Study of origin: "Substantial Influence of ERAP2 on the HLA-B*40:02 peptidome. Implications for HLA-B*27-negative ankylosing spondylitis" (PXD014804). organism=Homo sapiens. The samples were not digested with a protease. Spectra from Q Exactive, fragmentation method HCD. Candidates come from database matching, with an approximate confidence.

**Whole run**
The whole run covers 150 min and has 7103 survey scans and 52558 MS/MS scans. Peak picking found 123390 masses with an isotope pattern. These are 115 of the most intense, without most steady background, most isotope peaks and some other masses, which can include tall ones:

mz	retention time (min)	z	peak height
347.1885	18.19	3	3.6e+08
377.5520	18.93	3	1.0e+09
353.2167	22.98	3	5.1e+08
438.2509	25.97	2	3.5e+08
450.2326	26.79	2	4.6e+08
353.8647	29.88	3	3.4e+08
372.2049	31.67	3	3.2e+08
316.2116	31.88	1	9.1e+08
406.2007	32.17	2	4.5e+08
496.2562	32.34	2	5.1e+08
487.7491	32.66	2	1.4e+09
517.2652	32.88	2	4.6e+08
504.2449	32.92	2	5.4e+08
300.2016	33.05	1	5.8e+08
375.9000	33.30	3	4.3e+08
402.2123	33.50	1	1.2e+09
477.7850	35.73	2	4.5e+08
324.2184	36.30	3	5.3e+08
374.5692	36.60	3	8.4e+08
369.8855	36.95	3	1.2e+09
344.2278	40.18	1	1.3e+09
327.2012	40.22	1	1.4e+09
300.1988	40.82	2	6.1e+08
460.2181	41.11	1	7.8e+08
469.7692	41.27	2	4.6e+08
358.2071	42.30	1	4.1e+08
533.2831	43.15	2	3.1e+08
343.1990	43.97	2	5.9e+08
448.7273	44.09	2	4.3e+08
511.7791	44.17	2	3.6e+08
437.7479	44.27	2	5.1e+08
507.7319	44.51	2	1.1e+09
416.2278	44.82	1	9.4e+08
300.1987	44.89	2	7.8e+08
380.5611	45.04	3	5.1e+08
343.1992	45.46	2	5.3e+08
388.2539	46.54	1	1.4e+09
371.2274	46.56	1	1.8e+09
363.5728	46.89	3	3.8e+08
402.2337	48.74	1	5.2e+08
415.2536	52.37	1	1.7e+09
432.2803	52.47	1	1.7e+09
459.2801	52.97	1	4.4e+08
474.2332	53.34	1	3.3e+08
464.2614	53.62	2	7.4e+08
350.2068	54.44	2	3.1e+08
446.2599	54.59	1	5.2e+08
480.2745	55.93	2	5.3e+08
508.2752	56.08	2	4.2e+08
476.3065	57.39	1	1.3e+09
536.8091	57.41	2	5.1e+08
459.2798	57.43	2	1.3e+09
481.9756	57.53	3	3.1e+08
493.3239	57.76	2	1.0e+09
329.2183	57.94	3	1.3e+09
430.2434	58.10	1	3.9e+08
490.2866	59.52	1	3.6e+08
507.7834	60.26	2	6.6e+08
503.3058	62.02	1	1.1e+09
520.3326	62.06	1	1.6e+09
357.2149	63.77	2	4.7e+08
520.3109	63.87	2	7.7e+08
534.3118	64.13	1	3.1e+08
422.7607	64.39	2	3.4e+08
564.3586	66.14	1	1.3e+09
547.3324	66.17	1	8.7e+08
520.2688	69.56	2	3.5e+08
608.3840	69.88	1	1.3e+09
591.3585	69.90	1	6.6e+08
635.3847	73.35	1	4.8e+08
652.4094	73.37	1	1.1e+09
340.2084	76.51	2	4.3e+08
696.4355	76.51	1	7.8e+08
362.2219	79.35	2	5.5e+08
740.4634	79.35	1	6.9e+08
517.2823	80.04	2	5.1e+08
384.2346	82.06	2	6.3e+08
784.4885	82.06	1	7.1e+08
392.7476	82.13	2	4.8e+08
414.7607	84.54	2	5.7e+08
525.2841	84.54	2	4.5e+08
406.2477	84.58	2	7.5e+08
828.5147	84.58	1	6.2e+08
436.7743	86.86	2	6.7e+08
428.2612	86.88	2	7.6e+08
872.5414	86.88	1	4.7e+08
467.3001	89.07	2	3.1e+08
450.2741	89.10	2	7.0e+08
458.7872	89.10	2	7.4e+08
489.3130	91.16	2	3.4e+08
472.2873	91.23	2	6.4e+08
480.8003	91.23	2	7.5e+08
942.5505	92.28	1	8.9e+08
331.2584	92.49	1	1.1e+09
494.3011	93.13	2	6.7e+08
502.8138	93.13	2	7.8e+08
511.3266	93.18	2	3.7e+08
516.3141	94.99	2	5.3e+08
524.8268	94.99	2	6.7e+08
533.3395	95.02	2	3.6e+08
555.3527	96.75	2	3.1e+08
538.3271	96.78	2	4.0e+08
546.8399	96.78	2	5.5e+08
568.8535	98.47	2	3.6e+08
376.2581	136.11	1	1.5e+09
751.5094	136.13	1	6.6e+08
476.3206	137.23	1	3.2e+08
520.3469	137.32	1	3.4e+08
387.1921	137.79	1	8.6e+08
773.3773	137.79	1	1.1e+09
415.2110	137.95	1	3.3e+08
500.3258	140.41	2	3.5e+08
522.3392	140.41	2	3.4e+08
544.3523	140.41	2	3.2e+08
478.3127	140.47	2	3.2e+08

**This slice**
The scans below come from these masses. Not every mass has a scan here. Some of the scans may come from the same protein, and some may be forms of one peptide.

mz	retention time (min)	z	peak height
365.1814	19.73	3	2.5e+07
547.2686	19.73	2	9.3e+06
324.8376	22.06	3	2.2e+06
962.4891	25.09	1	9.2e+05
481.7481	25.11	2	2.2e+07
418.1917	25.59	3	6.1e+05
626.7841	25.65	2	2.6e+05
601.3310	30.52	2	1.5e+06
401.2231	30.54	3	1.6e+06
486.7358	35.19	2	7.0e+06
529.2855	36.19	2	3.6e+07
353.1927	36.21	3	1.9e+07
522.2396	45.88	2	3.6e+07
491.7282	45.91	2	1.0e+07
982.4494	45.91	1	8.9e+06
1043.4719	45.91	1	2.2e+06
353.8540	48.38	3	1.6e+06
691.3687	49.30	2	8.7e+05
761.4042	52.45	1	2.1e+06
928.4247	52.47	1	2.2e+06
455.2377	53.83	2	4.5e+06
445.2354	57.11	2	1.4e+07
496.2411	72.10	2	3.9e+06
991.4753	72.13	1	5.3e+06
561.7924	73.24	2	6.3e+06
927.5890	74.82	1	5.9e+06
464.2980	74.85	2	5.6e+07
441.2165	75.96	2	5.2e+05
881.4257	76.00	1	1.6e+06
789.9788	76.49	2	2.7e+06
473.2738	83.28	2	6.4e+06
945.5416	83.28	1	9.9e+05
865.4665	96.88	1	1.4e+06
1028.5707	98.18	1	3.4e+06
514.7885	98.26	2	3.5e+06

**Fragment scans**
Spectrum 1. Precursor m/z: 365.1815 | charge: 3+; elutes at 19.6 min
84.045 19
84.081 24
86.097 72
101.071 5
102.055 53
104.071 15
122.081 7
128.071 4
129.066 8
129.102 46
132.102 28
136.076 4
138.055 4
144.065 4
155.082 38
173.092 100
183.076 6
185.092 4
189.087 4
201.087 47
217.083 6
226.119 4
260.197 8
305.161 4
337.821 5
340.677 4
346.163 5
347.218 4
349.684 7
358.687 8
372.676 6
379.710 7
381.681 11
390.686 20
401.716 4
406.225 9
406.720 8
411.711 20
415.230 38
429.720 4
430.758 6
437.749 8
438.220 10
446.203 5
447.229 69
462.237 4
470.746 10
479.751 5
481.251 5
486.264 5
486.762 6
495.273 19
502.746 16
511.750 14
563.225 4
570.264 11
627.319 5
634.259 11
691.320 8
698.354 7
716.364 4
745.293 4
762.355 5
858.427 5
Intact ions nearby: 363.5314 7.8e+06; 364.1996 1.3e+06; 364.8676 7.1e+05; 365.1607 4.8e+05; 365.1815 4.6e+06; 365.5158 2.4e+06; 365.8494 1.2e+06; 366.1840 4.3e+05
Peak assignments:
- 132.102: y1 +L
- 260.197: y2 +K
- 411.711: y7++
- 447.229: y8++ +A
- 511.750: y9++ +E
- 201.087: b2 +AE
- 379.710: y7-CH4SO++
- 415.230: y8-CH4SO++
- 438.220: y8-H2O++
- 479.751: y9-CH4SO++
- 502.746: y9-H2O++
- 183.076: b2-H2O
- 173.092: a2
- 101.071: AG-CO internal
- 129.066: AG internal
- 84.045: E-H2O immonium
- 84.081: K-NH3 immonium
- 86.097: L/I immonium
- 102.055: E immonium
Best candidate: AEAGSRM(ox)DKL
ID confidence: 0.99

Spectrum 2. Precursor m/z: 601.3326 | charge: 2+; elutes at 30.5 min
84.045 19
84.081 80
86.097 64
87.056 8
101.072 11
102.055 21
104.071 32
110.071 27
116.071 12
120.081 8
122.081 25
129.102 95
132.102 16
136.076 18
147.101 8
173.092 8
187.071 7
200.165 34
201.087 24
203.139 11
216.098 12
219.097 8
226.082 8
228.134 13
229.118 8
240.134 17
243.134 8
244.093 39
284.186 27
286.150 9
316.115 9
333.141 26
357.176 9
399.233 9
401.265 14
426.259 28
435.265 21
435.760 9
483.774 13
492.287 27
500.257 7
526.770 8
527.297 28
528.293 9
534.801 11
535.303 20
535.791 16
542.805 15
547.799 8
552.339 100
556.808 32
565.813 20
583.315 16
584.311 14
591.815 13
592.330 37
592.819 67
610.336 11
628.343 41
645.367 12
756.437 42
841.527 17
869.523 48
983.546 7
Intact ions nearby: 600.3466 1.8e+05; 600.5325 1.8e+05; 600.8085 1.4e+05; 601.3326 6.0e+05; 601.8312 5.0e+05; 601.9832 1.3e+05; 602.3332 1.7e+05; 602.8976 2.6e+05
Peak assignments:
- 219.097: y2 +EA
- 333.141: y3 +N
- 286.150: b2 +RE
- 399.233: b3 +L
- 527.297: b4 +Q
- 628.343: b5 +T
- 756.437: b6 +K
- 869.523: b7 +I
- 435.265: b7++
- 492.287: b8++ +N
- 556.808: b9++ +E
- 201.087: y2-H2O
- 316.115: y3-NH3
- 610.336: b5-H2O
- 426.259: b7-H2O++
- 483.774: b8-NH3++
- 547.799: b9-H2O++
- 841.527: a7
- 592.330: p-H2O++
- 592.819: p-NH3++
- 357.176: INE internal
- 84.045: E-H2O immonium
- 84.081: K-NH3 immonium
- 86.097: L/I immonium
- 87.056: N immonium
- 101.072: Q immonium
- 102.055: E immonium
Best candidate: RELQTKINEA
ID confidence: 0.99

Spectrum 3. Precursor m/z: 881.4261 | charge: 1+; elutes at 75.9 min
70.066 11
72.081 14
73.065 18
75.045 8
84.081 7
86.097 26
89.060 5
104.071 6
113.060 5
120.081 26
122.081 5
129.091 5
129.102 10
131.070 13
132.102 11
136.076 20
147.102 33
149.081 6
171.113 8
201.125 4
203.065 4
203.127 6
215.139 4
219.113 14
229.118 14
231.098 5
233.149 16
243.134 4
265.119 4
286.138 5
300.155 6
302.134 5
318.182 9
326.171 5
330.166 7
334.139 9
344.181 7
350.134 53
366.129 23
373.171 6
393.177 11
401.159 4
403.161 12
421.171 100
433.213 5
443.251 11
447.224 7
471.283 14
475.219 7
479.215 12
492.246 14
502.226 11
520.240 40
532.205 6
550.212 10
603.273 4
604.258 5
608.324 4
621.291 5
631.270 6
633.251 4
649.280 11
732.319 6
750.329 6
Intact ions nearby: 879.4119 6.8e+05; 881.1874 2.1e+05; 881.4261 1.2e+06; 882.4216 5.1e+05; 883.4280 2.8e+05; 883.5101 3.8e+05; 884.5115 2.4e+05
Peak assignments:
- 132.102: y1 +L
- 233.149: y2 +T
- 203.065: b2 +SD
- 350.134: b3 +F
- 421.171: b4 +A
- 520.240: b5 +V
- 649.280: b6 +E
- 750.329: b7 +T
- 215.139: y2-H2O
- 344.181: y3-H2O
- 443.251: y4-H2O
- 403.161: b4-H2O
- 502.226: b5-H2O
- 631.270: b6-H2O
- 732.319: b7-H2O
- 393.177: a4
- 492.246: a5
- 621.291: a6
- 171.113: AV internal
- 201.125: VE-CO internal
- 219.113: FA internal
- 229.118: VE internal
- 231.098: ET internal
- 300.155: AVE internal
- 318.182: FAV internal
- 330.166: VET internal
- 334.139: DFA internal
- 447.224: FAVE internal
- 72.081: V immonium
- 86.097: L/I immonium
- 120.081: F immonium
Best candidate: SDFAVETL
ID confidence: 0.99

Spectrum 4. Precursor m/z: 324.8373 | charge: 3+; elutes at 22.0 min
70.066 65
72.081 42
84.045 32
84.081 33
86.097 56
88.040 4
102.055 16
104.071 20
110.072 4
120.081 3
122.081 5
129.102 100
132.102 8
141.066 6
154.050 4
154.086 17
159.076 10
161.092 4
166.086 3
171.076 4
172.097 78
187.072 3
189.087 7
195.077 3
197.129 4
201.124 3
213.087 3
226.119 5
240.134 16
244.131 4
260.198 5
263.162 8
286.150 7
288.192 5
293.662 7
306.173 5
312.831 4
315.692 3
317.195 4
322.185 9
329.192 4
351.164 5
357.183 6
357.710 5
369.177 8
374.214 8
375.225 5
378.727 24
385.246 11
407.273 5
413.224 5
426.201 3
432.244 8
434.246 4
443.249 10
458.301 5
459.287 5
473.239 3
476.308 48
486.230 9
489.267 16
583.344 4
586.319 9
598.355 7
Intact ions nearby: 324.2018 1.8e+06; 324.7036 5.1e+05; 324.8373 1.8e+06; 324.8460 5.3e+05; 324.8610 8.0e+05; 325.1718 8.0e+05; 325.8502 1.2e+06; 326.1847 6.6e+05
Peak assignments:
- 132.102: y1 +L
- 260.198: y2 +K
- 375.225: y3 +D
- 432.244: y4 +G
- 489.267: y5 +G
- 586.319: y6 +P
- 293.662: y6++
- 357.710: y7++ +K
- 413.224: y8-H2O++
- 369.177: b3-H2O
- 102.055: a1
- 70.066: P immonium
- 84.045: E-H2O immonium
- 84.081: K-NH3 immonium
- 86.097: L/I immonium
- 88.040: D immonium
Best candidate: EEKPGGDKL
ID confidence: 0.99

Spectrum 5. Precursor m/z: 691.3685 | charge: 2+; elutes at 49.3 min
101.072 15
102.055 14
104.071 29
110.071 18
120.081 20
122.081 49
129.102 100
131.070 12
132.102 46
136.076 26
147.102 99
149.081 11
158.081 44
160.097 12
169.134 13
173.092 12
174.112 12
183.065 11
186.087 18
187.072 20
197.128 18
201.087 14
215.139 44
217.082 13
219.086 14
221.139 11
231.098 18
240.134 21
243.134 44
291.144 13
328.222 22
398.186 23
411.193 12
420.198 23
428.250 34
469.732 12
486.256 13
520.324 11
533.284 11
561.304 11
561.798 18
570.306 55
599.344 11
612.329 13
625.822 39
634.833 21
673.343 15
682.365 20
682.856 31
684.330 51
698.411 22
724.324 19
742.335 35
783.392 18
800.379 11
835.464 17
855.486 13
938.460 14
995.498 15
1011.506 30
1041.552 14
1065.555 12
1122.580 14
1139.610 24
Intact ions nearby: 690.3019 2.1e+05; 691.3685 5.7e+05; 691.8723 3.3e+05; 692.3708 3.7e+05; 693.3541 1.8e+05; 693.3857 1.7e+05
Peak assignments:
- 132.102: y1 +L
- 684.330: y6
- 783.392: y7 +V
- 1011.506: y9 +DL
- 1139.610: y10 +K
- 570.306: y10++
- 634.833: y11++ +E
- 243.134: b2 +IE
- 486.256: b4 +KD
- 599.344: b5 +L
- 698.411: b6 +V
- 835.464: b7 +H
- 1065.555: b9 +TE
- 533.284: b9++
- 1122.580: b10 +G
- 561.798: b10++
- 625.822: b11++ +Q
- 561.304: y10-H2O++
- 215.139: a2
- 682.365: p-H2O++
- 682.856: p-NH3++
- 101.072: Q immonium
- 102.055: E immonium
- 110.071: H immonium
Best candidate: IEKDLVHTEGQL
ID confidence: 0.99

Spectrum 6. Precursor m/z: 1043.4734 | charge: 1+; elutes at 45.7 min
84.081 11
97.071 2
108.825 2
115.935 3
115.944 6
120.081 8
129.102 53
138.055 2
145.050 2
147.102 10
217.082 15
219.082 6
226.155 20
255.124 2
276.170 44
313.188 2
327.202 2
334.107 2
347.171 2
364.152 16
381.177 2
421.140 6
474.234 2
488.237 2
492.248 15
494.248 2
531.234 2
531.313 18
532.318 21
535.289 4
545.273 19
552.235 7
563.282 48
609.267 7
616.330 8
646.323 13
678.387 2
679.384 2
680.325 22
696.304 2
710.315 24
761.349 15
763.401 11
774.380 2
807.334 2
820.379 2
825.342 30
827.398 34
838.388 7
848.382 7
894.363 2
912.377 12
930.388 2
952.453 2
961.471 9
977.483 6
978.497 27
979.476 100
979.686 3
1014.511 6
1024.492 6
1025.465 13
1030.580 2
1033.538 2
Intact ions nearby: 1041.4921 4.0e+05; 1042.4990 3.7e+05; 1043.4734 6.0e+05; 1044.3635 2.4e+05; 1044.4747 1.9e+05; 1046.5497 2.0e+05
Peak assignments:
- 552.235: y5
- 680.325: y6 +K
- 827.398: y7 +F
- 217.082: b2 +SE
- 364.152: b3 +F
- 492.248: b4 +K
- 563.282: b5 +A
- 710.315: b6 +M(ox)
- 825.342: b7 +D
- 912.377: b8 +S
- 488.237: y5-CH4SO
- 616.330: y6-CH4SO
- 763.401: y7-CH4SO
- 474.234: b4-H2O
- 545.273: b5-H2O
- 646.323: b6-CH4SO
- 761.349: b7-CH4SO
- 807.334: b7-H2O
- 848.382: b8-CH4SO
- 894.363: b8-H2O
- 535.289: a5
- 979.476: p-CH4SO
- 1025.465: p-H2O
- 334.107: AM(ox)D internal
- 421.140: AM(ox)DS internal
- 84.081: K-NH3 immonium
- 120.081: F immonium
Best candidate: SEFKAM(ox)DSI
ID confidence: 0.99

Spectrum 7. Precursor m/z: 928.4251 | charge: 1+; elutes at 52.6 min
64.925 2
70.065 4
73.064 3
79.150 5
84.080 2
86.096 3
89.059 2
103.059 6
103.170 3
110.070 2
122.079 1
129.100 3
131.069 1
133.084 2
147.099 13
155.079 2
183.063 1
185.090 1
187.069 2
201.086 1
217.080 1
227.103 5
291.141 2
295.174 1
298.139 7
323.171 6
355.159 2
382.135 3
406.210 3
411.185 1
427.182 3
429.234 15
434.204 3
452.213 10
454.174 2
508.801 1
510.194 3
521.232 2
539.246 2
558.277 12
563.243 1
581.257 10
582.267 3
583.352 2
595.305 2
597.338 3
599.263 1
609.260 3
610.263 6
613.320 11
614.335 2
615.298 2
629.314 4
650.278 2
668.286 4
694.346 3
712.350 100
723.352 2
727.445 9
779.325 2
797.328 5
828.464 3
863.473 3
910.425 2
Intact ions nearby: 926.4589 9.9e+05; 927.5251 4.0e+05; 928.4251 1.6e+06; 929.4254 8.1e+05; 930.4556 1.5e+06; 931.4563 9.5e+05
Peak assignments:
- 558.277: y5
- 615.298: y6 +G
- 712.350: y7 +P
- 217.080: b2 +SE
- 539.246: b6
- 668.286: b7 +E
- 797.328: b8 +E
- 694.346: y7-H2O
- 521.232: b6-H2O
- 650.278: b7-H2O
- 779.325: b8-H2O
- 155.079: PG internal
- 201.086: AE internal
- 227.103: EP internal
- 298.139: PAE internal
- 323.171: PGPA internal
- 355.159: GPAE internal
- 427.182: PAEE internal
- 452.213: PGPAE internal
- 581.257: PGPAEE internal
- 70.065: P immonium
- 86.096: L/I immonium
Best candidate: SEPGPAEEL
ID confidence: 0.99

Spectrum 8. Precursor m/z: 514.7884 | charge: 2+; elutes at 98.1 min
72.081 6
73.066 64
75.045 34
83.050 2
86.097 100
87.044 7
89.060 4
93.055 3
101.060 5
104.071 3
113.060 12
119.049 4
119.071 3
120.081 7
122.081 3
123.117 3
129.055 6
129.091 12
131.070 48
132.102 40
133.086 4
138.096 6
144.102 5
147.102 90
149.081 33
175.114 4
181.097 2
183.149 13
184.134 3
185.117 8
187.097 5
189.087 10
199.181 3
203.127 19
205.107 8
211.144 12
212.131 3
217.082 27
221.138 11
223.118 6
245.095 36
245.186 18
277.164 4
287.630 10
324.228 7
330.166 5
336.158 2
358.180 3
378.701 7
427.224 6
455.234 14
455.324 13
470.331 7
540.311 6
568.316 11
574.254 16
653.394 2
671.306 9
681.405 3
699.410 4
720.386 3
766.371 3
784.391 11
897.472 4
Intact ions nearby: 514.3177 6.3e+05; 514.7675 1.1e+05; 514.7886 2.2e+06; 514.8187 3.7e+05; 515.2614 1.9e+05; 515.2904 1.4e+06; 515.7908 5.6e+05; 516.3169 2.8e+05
Peak assignments:
- 132.102: y1 +I
- 245.186: y2 +L
- 455.324: y4 +PL
- 699.410: y6 +PM(ox)
- 217.082: b2 +SE
- 330.166: b3 +L
- 574.254: b5 +PM(ox)
- 671.306: b6 +P
- 784.391: b7 +L
- 897.472: b8 +L
- 189.087: a2
- 324.228: PLL internal
- 358.180: LPM(ox) internal
- 455.234: LPM(ox)P internal
- 568.316: PM(ox)PLL internal
- 86.097: L/I immonium
Best candidate: SELPM(ox)PLLI
ID confidence: 0.99

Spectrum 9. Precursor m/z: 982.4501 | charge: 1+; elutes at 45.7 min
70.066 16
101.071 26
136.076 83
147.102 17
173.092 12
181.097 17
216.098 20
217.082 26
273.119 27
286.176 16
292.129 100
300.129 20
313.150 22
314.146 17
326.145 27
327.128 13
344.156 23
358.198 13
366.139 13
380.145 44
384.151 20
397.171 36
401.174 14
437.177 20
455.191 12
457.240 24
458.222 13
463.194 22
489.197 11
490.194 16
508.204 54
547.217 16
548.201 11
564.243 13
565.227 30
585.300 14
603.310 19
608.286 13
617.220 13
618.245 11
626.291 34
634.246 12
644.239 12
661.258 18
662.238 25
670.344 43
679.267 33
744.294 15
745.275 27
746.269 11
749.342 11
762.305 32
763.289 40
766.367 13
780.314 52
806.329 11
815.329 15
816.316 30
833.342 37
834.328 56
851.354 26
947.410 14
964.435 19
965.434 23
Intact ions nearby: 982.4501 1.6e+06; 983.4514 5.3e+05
Peak assignments:
- 603.310: y6
- 766.367: y7 +Y
- 217.082: b2 +TD
- 380.145: b3 +Y
- 508.204: b4 +Q
- 565.227: b5 +G
- 679.267: b6 +N
- 780.314: b7 +T
- 851.354: b8 +A
- 286.176: y3-H2O
- 457.240: y5-H2O
- 458.222: y5-NH3
- 585.300: y6-H2O
- 749.342: y7-NH3
- 490.194: b4-H2O
- 547.217: b5-H2O
- 548.201: b5-NH3
- 661.258: b6-H2O
- 662.238: b6-NH3
- 762.305: b7-H2O
- 763.289: b7-NH3
- 833.342: b8-H2O
- 834.328: b8-NH3
- 964.435: p-H2O
- 173.092: TA internal
- 216.098: NT internal
- 273.119: GNT internal
- 292.129: YQ internal
- 300.129: QGN internal
- 344.156: GNTA internal
- 463.194: YQGN internal
- 101.071: Q immonium
- 136.076: Y immonium
- 965.434: p-H2O M+1
Best candidate: TDYQGNTAL
ID confidence: 0.99

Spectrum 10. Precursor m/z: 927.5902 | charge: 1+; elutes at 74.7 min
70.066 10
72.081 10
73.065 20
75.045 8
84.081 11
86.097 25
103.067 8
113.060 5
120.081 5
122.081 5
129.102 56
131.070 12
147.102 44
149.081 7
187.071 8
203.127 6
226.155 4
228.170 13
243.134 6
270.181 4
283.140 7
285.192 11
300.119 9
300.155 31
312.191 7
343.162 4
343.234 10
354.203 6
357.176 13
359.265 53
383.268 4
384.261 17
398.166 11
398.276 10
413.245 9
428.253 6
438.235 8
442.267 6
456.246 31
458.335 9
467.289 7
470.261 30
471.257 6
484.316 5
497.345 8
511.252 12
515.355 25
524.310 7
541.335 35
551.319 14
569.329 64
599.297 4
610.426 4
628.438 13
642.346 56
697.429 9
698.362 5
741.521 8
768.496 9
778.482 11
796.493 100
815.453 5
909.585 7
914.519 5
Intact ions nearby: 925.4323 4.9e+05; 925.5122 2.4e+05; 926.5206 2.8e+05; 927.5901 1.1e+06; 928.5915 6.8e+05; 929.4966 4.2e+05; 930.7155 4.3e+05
Peak assignments:
- 359.265: y3 +KVL
- 458.335: y4 +V
- 515.355: y5 +G
- 628.438: y6 +I
- 741.521: y7 +I
- 187.071: b2 +GE
- 300.155: b3 +I
- 470.261: b5 +IG
- 569.329: b6 +V
- 697.429: b7 +K
- 796.493: b8 +V
- 551.319: b6-H2O
- 778.482: b8-H2O
- 442.267: a5
- 541.335: a6
- 768.496: a8
- 909.585: p-H2O
- 228.170: VK internal
- 243.134: EI internal
- 270.181: IGV internal
- 285.192: GVK internal
- 383.268: IIGV internal
- 384.261: GVKV internal
- 398.276: IGVK internal
- 72.081: V immonium
- 84.081: K-NH3 immonium
- 86.097: L/I immonium
Best candidate: GEIIGVKVL
ID confidence: 0.99

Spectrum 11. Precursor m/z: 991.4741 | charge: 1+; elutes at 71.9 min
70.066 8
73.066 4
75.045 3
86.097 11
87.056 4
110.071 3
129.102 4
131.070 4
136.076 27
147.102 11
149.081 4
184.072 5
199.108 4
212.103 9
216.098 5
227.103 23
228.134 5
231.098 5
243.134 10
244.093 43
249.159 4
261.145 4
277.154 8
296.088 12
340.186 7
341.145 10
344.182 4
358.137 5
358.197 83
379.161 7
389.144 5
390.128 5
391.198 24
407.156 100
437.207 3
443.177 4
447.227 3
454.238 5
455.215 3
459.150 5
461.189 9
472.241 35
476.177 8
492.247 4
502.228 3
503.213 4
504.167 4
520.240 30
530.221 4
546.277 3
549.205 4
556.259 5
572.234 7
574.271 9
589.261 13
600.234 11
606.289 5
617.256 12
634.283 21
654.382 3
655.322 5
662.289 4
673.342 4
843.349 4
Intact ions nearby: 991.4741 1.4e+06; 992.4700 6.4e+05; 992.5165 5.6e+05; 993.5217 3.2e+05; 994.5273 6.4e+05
Peak assignments:
- 261.145: y2 +EL
- 358.197: y3 +P
- 472.241: y4 +N
- 244.093: b2 +NE
- 407.156: b3 +Y
- 520.240: b4 +L
- 634.283: b5 +N
- 243.134: y2-H2O
- 340.186: y3-H2O
- 455.215: y4-NH3
- 502.228: b4-H2O
- 503.213: b4-NH3
- 617.256: b5-NH3
- 843.349: b7-NH3
- 87.056: a1
- 216.098: a2
- 379.161: a3
- 492.247: a4
- 606.289: a5
- 199.108: PE-CO internal
- 212.103: NP internal
- 227.103: PE internal
- 228.134: LN internal
- 249.159: YL-CO internal
- 277.154: YL internal
- 341.145: NPE internal
- 391.198: YLN internal
- 70.066: P immonium
- 86.097: L/I immonium
- 136.076: Y immonium
Best candidate: NEYLNPEL
ID confidence: 0.99

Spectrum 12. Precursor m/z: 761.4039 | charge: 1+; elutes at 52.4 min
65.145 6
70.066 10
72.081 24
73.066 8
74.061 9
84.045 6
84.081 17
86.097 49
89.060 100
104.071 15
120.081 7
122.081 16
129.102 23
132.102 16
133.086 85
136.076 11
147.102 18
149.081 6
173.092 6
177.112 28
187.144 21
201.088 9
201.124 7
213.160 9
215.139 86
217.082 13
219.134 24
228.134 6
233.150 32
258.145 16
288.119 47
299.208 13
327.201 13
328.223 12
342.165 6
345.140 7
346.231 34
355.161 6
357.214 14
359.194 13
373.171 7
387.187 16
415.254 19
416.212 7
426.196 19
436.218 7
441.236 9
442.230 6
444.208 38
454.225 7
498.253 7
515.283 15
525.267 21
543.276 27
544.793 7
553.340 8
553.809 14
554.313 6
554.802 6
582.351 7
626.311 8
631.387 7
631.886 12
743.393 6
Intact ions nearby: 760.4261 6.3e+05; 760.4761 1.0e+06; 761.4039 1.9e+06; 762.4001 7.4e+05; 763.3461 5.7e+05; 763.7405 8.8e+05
Peak assignments:
- 219.134: y2 +TV
- 217.082: b2 +TD
- 288.119: b3 +A
- 387.187: b4 +V
- 444.208: b5 +G
- 543.276: b6 +V
- 201.124: y2-H2O
- 357.214: y4-H2O
- 426.196: b5-H2O
- 525.267: b6-H2O
- 626.311: b7-H2O
- 74.061: a1
- 359.194: a4
- 416.212: a5
- 515.283: a6
- 743.393: p-H2O
- 228.134: AVG internal
- 258.145: GVT internal
- 327.201: AVGV internal
- 72.081: V immonium
Best candidate: TDAVGVTV
ID confidence: 0.99

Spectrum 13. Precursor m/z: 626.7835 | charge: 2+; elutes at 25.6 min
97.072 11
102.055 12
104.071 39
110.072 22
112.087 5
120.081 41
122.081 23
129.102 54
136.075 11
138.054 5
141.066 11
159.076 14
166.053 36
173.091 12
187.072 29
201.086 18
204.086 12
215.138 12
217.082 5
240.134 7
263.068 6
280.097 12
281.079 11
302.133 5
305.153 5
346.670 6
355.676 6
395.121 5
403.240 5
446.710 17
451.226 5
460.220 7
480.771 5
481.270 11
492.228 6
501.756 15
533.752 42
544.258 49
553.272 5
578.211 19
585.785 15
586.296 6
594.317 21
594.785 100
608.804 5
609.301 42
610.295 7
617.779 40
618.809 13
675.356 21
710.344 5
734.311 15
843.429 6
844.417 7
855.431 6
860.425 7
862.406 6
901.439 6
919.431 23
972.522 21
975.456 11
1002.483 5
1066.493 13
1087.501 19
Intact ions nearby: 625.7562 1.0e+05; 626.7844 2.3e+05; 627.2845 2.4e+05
Peak assignments:
- 166.053: y1 +M(ox)
- 281.079: y2 +D
- 578.211: y5 +PAE
- 734.311: y6 +R
- 862.406: y7 +K
- 919.431: y8 +G
- 460.220: y8++
- 1066.493: y9 +F
- 533.752: y9++
- 187.072: b2 +GE
- 675.356: b6
- 1087.501: b10
- 544.258: b10++
- 217.082: y2-CH4SO
- 263.068: y2-H2O
- 855.431: y8-CH4SO
- 501.756: y9-CH4SO++
- 159.076: a2
- 594.785: p-CH4SO++
- 617.779: p-H2O++
- 102.055: E immonium
- 112.087: R-NH3 immonium
- 120.081: F immonium
Best candidate: GEFGKRPAEDM(ox)
ID confidence: 0.98

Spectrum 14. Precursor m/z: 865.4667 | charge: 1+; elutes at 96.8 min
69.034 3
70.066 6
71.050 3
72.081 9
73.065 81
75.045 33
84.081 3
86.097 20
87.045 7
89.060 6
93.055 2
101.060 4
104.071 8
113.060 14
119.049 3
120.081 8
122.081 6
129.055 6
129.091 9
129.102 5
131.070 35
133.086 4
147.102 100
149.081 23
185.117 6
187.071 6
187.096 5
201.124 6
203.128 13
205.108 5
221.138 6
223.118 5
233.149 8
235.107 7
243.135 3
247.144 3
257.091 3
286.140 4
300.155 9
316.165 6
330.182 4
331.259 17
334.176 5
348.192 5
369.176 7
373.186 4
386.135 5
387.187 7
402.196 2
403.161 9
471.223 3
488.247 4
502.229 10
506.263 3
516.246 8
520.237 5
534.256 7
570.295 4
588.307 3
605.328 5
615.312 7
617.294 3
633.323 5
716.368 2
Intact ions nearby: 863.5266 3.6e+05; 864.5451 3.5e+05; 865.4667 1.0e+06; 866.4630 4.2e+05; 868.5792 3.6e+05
Peak assignments:
- 233.149: y2 +TL
- 187.071: b2 +GE
- 300.155: b3 +L
- 387.187: b4 +S
- 534.256: b5 +F
- 633.323: b6 +V
- 369.176: b4-H2O
- 516.246: b5-H2O
- 615.312: b6-H2O
- 716.368: b7-H2O
- 506.263: a5
- 605.328: a6
- 72.081: V immonium
- 86.097: L/I immonium
- 120.081: F immonium
Best candidate: GELSFVTL
ID confidence: 0.98

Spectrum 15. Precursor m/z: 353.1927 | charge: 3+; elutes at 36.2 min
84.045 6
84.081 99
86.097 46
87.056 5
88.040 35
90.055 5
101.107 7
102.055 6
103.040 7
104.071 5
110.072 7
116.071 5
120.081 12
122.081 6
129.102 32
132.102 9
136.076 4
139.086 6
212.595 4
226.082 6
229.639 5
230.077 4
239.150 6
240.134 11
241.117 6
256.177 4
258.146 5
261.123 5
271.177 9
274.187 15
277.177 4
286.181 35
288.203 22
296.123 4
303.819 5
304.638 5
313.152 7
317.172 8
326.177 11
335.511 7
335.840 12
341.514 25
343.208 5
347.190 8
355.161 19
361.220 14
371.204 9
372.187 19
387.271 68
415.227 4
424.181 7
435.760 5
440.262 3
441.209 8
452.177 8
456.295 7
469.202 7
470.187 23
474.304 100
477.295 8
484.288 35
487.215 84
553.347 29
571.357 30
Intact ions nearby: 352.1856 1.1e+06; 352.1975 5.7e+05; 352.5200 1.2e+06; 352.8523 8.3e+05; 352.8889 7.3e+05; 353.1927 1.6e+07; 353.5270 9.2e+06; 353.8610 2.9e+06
Peak assignments:
- 132.102: y1 +L
- 288.203: y2 +R
- 387.271: y3 +V
- 474.304: y4 +S
- 571.357: y5 +P
- 286.181: y5++
- 258.146: b2 +KE
- 372.187: b3 +N
- 487.215: b4 +D
- 271.177: y2-NH3
- 456.295: y4-H2O
- 553.347: y5-H2O
- 277.177: y5-H2O++
- 240.134: b2-H2O
- 241.117: b2-NH3
- 355.161: b3-NH3
- 469.202: b4-H2O
- 470.187: b4-NH3
- 101.107: a1
- 347.190: p-H2O+++
- 230.077: ND internal
- 256.177: VR internal
- 343.208: SVR internal
- 440.262: PSVR internal
- 84.045: E-H2O immonium
- 84.081: K-NH3 immonium
- 86.097: L/I immonium
- 87.056: N immonium
- 88.040: D immonium
- 102.055: E immonium
Best candidate: KENDPSVRL
ID confidence: 0.99

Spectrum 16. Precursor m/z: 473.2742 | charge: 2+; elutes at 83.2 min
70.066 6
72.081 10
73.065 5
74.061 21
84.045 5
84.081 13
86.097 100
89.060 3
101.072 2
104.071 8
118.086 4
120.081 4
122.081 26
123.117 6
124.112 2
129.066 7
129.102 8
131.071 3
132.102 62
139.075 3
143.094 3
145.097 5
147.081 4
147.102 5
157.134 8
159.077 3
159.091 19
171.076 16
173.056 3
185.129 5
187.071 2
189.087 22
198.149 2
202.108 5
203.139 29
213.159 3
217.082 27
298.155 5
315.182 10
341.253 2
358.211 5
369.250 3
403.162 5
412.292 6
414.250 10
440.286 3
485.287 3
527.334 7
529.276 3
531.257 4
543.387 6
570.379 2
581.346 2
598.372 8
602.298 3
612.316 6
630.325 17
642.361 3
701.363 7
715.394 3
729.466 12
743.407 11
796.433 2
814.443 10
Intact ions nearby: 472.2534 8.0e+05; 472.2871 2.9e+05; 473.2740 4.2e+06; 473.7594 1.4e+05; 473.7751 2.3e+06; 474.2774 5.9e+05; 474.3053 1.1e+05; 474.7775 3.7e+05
Peak assignments:
- 132.102: y1 +I
- 203.139: y2 +A
- 543.387: y5 +KVI
- 729.466: y6 +W
- 217.082: b2 +TD
- 403.162: b3 +W
- 531.257: b4 +K
- 630.325: b5 +V
- 743.407: b6 +I
- 814.443: b7 +A
- 185.129: y2-H2O
- 612.316: b5-H2O
- 796.433: b7-H2O
- 74.061: a1
- 189.087: a2
- 213.159: VI internal
- 315.182: WK internal
- 341.253: KVI internal
- 412.292: KVIA internal
- 414.250: WKV internal
- 527.334: WKVI internal
- 529.276: DWKV internal
- 72.081: V immonium
- 84.081: K-NH3 immonium
- 86.097: L/I immonium
- 159.091: W immonium
Best candidate: TDWKVIAI
ID confidence: 0.99

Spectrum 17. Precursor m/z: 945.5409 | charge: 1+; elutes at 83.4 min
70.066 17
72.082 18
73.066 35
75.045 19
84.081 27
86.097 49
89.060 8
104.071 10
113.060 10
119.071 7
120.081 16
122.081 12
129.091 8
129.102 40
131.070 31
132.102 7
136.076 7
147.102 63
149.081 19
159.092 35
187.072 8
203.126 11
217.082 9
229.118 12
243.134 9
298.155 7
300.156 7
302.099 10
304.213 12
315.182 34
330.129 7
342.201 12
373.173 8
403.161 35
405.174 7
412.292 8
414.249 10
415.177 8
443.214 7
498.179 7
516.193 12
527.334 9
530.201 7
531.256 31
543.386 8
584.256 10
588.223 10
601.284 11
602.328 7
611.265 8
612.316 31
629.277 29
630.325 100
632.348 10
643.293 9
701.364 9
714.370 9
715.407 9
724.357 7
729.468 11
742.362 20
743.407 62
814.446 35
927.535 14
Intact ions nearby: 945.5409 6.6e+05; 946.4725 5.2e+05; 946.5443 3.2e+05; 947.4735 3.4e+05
Same neutral mass as scan 16, in a different charge state and at about the same time. Shared peaks include that scan's b3, b4, b5, b6, b7, y1, y5 and y6.
Peak assignments:
- 132.102: y1 +I
- 543.386: y5
- 729.468: y6 +W
- 217.082: b2 +TD
- 403.161: b3 +W
- 531.256: b4 +K
- 630.325: b5 +V
- 743.407: b6 +I
- 814.446: b7 +A
- 612.316: b5-H2O
- 602.328: a5
- 927.535: p-H2O
- 412.292: KVIA internal
- 414.249: WKV internal
- 527.334: WKVI internal
- 72.082: V immonium
- 84.081: K-NH3 immonium
- 86.097: L/I immonium
- 159.092: W immonium
Best candidate: TDWKVIAI
ID confidence: 0.98

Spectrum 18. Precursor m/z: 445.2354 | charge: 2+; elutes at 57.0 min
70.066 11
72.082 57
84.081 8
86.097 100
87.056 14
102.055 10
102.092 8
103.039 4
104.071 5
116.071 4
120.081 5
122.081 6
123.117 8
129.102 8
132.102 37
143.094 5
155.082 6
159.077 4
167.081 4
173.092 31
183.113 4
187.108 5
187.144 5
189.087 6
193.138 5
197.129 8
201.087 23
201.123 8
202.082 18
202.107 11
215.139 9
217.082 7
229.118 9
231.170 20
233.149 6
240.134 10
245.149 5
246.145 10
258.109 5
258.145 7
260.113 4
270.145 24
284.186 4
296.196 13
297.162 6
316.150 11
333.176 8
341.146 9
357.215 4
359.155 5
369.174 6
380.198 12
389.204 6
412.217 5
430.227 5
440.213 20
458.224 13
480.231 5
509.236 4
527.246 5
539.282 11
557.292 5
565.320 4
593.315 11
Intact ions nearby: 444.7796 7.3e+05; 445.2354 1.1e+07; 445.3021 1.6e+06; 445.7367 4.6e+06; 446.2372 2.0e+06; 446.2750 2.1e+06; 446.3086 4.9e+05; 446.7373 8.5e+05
Peak assignments:
- 132.102: y1 +L
- 246.145: y2 +N
- 333.176: y3 +S
- 201.087: b2 +AE
- 258.109: b3 +G
- 359.155: b4 +T
- 458.224: b5 +V
- 557.292: b6 +V
- 229.118: y2-NH3
- 316.150: y3-NH3
- 341.146: b4-H2O
- 440.213: b5-H2O
- 539.282: b6-H2O
- 173.092: a2
- 430.227: a5
- 159.077: GT internal
- 183.113: TV-H2O internal
- 187.108: VS internal
- 201.123: TV internal
- 202.082: SN internal
- 240.134: GTV-H2O internal
- 258.145: GTV internal
- 357.215: GTVV internal
- 72.082: V immonium
- 86.097: L/I immonium
- 87.056: N immonium
- 102.055: E immonium
Best candidate: AEGTVVSNL
ID confidence: 0.99

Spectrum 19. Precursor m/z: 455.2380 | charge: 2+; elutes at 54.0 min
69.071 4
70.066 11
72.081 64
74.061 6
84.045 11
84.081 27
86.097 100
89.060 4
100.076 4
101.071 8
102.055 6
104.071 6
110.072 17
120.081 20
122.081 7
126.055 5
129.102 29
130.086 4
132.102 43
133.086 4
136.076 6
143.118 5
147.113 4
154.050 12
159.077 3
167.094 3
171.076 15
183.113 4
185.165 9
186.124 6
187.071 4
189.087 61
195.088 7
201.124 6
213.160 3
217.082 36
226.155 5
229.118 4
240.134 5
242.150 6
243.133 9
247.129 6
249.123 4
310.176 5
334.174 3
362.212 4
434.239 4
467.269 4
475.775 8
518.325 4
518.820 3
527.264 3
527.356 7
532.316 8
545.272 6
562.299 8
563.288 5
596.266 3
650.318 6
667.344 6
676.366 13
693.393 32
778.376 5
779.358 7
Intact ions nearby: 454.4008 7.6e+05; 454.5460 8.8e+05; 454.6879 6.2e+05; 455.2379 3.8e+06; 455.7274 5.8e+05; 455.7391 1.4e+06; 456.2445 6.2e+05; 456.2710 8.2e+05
Peak assignments:
- 132.102: y1 +L
- 693.393: y6
- 217.082: b2 +SE
- 650.318: b6
- 778.376: b7 +Q
- 242.150: y2-H2O
- 243.133: y2-NH3
- 310.176: y5-NH3++
- 676.366: y6-NH3
- 189.087: a2
- 159.077: EG-CO internal
- 186.124: GK internal
- 187.071: EG internal
- 249.123: TF internal
- 434.239: GKTF internal
- 74.061: T immonium
- 84.045: E-H2O immonium
- 84.081: K-NH3 immonium
- 86.097: L/I immonium
- 101.071: Q immonium
- 102.055: E immonium
- 120.081: F immonium
Best candidate: SEGKTFQL
ID confidence: 0.90

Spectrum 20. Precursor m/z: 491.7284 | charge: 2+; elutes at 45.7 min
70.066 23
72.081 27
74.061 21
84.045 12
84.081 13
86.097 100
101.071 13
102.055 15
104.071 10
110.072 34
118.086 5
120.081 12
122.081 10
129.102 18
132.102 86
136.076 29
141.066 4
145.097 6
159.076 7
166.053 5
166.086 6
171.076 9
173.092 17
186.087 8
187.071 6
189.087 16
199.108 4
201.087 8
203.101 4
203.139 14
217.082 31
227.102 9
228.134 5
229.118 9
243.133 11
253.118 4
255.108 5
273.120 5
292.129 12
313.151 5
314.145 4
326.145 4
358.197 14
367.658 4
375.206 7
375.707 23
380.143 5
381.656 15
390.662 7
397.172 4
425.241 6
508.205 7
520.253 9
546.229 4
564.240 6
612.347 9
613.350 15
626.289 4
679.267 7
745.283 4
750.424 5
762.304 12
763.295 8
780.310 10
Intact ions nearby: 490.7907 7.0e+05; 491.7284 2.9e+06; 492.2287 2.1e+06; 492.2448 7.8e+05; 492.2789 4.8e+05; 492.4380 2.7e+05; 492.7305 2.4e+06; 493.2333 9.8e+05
Same neutral mass as scan 9, in a different charge state and at about the same time. Shared peaks include that scan's b2, b3, b4, b6 and b7.
Peak assignments:
- 132.102: y1 +L
- 203.139: y2 +A
- 217.082: b2 +TD
- 380.143: b3 +Y
- 508.205: b4 +Q
- 679.267: b6 +GN
- 780.310: b7 +T
- 762.304: b7-H2O
- 763.295: b7-NH3
- 74.061: a1
- 189.087: a2
- 145.097: TA-CO internal
- 173.092: TA internal
- 186.087: QG internal
- 255.108: GNT-H2O internal
- 273.120: GNT internal
- 292.129: YQ internal
- 84.045: Q-NH3 immonium
- 86.097: L/I immonium
- 101.071: Q immonium
- 136.076: Y immonium
Best candidate: TDYQGNTAL
ID confidence: 0.99

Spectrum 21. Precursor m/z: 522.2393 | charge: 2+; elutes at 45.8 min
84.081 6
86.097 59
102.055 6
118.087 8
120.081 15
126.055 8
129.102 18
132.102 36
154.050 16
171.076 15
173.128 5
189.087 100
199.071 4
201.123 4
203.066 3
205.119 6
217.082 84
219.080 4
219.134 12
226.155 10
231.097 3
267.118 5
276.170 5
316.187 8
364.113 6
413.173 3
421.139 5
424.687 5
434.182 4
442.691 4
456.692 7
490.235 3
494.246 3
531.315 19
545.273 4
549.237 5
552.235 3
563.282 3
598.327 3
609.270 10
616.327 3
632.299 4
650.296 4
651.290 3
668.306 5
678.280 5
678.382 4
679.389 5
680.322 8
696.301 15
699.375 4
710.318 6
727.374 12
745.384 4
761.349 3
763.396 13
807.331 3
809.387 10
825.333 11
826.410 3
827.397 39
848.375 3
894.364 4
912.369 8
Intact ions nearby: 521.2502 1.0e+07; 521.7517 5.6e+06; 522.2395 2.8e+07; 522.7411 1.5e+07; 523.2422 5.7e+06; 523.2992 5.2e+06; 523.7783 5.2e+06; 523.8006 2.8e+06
Same neutral mass as scan 6, in a different charge state and at about the same time. The peaks in common include that scan's b2, b5, b6, b8, y5, y6 and y7.
Peak assignments:
- 132.102: y1 +I
- 219.134: y2 +S
- 552.235: y5 +AM(ox)D
- 680.322: y6 +K
- 827.397: y7 +F
- 217.082: b2 +SE
- 563.282: b5 +FKA
- 710.318: b6 +M(ox)
- 413.173: b7++ +D
- 912.369: b8 +S
- 456.692: b8++
- 201.123: y2-H2O
- 616.327: y6-CH4SO
- 763.396: y7-CH4SO
- 809.387: y7-H2O
- 199.071: b2-H2O
- 545.273: b5-H2O
- 761.349: b7-CH4SO
- 807.331: b7-H2O
- 848.375: b8-CH4SO
- 894.364: b8-H2O
- 189.087: a2
- 203.066: DS internal
- 219.080: AM(ox) internal
- 276.170: FK internal
- 421.139: AM(ox)DS internal
- 494.246: FKAM(ox) internal
- 84.081: K-NH3 immonium
- 86.097: L/I immonium
- 102.055: E immonium
- 120.081: F immonium
Best candidate: SEFKAM(ox)DSI
ID confidence: 0.99

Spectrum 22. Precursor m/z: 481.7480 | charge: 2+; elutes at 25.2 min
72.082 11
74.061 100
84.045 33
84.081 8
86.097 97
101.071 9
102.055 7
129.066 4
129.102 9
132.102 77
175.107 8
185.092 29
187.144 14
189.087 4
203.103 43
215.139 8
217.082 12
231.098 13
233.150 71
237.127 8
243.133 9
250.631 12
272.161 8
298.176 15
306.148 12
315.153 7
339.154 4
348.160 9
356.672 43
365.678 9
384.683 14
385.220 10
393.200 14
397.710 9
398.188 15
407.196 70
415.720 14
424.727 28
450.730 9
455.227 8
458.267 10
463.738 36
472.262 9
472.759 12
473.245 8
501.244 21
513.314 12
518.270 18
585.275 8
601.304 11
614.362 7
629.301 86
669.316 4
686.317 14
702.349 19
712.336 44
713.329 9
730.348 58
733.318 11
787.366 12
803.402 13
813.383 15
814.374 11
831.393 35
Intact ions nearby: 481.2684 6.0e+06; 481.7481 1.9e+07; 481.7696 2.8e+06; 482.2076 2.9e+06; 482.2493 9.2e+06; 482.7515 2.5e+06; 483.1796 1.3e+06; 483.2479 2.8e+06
Peak assignments:
- 132.102: y1 +I
- 233.150: y2 +T
- 501.244: b4
- 629.301: b5 +Q
- 315.153: b5++
- 730.348: b6 +T
- 365.678: b6++
- 831.393: b7 +T
- 215.139: y2-H2O
- 306.148: b5-H2O++
- 712.336: b6-H2O
- 356.672: b6-H2O++
- 813.383: b7-H2O
- 814.374: b7-NH3
- 407.196: b7-H2O++
- 473.245: a4
- 601.304: a5
- 702.349: a6
- 803.402: a7
- 175.107: TT-CO internal
- 185.092: TT-H2O internal
- 203.103: TT internal
- 74.061: T immonium
- 84.045: E-H2O immonium
- 86.097: L/I immonium
- 101.071: Q immonium
- 102.055: E immonium
Best candidate: RENTQTTI
ID confidence: 0.95

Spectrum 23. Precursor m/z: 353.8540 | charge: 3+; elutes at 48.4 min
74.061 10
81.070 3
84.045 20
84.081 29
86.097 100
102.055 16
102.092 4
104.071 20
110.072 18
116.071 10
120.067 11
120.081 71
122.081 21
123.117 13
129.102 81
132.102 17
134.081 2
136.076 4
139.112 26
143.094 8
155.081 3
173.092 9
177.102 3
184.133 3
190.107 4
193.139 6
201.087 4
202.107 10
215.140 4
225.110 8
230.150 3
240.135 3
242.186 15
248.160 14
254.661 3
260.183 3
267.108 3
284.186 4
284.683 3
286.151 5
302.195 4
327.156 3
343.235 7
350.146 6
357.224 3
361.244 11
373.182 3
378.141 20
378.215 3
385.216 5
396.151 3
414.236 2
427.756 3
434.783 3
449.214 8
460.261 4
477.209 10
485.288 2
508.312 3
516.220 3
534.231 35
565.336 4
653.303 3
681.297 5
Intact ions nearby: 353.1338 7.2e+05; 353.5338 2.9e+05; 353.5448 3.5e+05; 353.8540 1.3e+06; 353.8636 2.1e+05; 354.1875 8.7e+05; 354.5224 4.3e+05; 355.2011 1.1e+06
Peak assignments:
- 120.067: y1 +T
- 248.160: y2 +K
- 361.244: y3 +L
- 508.312: y4 +F
- 254.661: y4++
- 565.336: y5 +G
- 396.151: b3 +EEH
- 230.150: y2-H2O
- 116.071: y2-NH3++
- 343.235: y3-H2O
- 378.141: b3-H2O
- 477.209: b4-H2O
- 534.231: b5-H2O
- 681.297: b6-H2O
- 102.055: a1
- 242.186: LK internal
- 267.108: EH internal
- 74.061: T immonium
- 84.045: E-H2O immonium
- 84.081: K-NH3 immonium
- 86.097: L/I immonium
- 110.072: H immonium
- 120.081: F immonium
Best candidate: EEHVGFLKT
ID confidence: 0.99

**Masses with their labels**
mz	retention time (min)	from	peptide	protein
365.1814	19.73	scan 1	AEAGSRM(ox)DKL	CTNNA1 (or a close relative)
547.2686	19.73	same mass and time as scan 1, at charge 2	AEAGSRM(ox)DKL	CTNNA1 (or a close relative)
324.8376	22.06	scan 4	EEKPGGDKL	DTL
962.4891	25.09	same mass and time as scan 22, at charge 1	RENTQTTI	HNRNPK
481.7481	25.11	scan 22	RENTQTTI	HNRNPK
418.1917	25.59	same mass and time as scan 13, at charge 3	GEFGKRPAEDM(ox)	HNRNPK
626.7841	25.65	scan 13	GEFGKRPAEDM(ox)	HNRNPK
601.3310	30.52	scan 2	RELQTKINEA	RTRAF
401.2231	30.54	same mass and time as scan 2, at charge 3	RELQTKINEA	RTRAF
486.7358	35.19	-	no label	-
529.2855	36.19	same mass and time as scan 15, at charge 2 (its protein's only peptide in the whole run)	KENDPSVRL	INTS4 (rests on one peptide)
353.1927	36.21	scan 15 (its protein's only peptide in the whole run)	KENDPSVRL	INTS4 (rests on one peptide)
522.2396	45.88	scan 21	SEFKAM(ox)DSI	CTNNA1
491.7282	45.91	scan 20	TDYQGNTAL	ANKRD46
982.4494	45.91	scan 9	TDYQGNTAL	ANKRD46
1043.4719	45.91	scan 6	SEFKAM(ox)DSI	CTNNA1
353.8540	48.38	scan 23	EEHVGFLKT	EMC7
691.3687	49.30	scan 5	IEKDLVHTEGQL	IFT25
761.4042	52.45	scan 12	TDAVGVTV	ASF1B
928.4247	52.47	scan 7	SEPGPAEEL	DHX8
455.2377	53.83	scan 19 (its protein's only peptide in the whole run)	SEGKTFQL	MAP4K5 (rests on one peptide)
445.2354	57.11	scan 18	AEGTVVSNL	IFT25
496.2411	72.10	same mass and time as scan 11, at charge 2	NEYLNPEL	ASF1B
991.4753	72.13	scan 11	NEYLNPEL	ASF1B
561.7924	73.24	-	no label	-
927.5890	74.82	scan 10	GEIIGVKVL	PPA1
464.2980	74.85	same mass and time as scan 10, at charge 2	GEIIGVKVL	PPA1
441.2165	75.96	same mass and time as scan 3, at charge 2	SDFAVETL	ZNF638
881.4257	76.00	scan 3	SDFAVETL	ZNF638
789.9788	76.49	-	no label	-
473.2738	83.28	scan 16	TDWKVIAI	PPA1
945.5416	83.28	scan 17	TDWKVIAI	PPA1
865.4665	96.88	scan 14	GELSFVTL	ZNF638
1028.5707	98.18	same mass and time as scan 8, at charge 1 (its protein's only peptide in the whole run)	SELPM(ox)PLLI	DPAGT1 (rests on one peptide)
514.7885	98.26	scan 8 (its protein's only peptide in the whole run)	SELPM(ox)PLLI	DPAGT1 (rests on one peptide)

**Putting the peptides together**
- Scans 1, 6 and 21: 2 peptides of Catenin alpha-1 (CTNNA1, P35221). These scans cover residues 750-759 and 898-906 of its 906 residues. 1 of the peptides could also come from a close relative.
- Scans 3 and 14: 2 peptides of Zinc finger protein 638 (ZNF638, Q14966). These scans cover residues 1158-1165 and 1594-1601 of its 1978 residues.
- Scans 5 and 18: 2 peptides of Intraflagellar transport protein 25 homolog (IFT25, Q9Y547). These scans cover residues 89-100 and 134-142 of its 144 residues.
- Scans 10, 16 and 17: 2 peptides of Inorganic pyrophosphatase (PPA1, Q15181). These scans cover residues 133-141 and 152-159 of its 289 residues.
- Scans 11 and 12: 2 peptides of Histone chaperone ASF1B (ASF1B, Q9NVP2). These scans cover residues 87-94 and 115-122 of its 202 residues.
- Scans 13 and 22: 2 peptides of Heterogeneous nuclear ribonucleoprotein K (HNRNPK, P61978). These scans cover residues 17-27 and 171-178 of its 463 residues.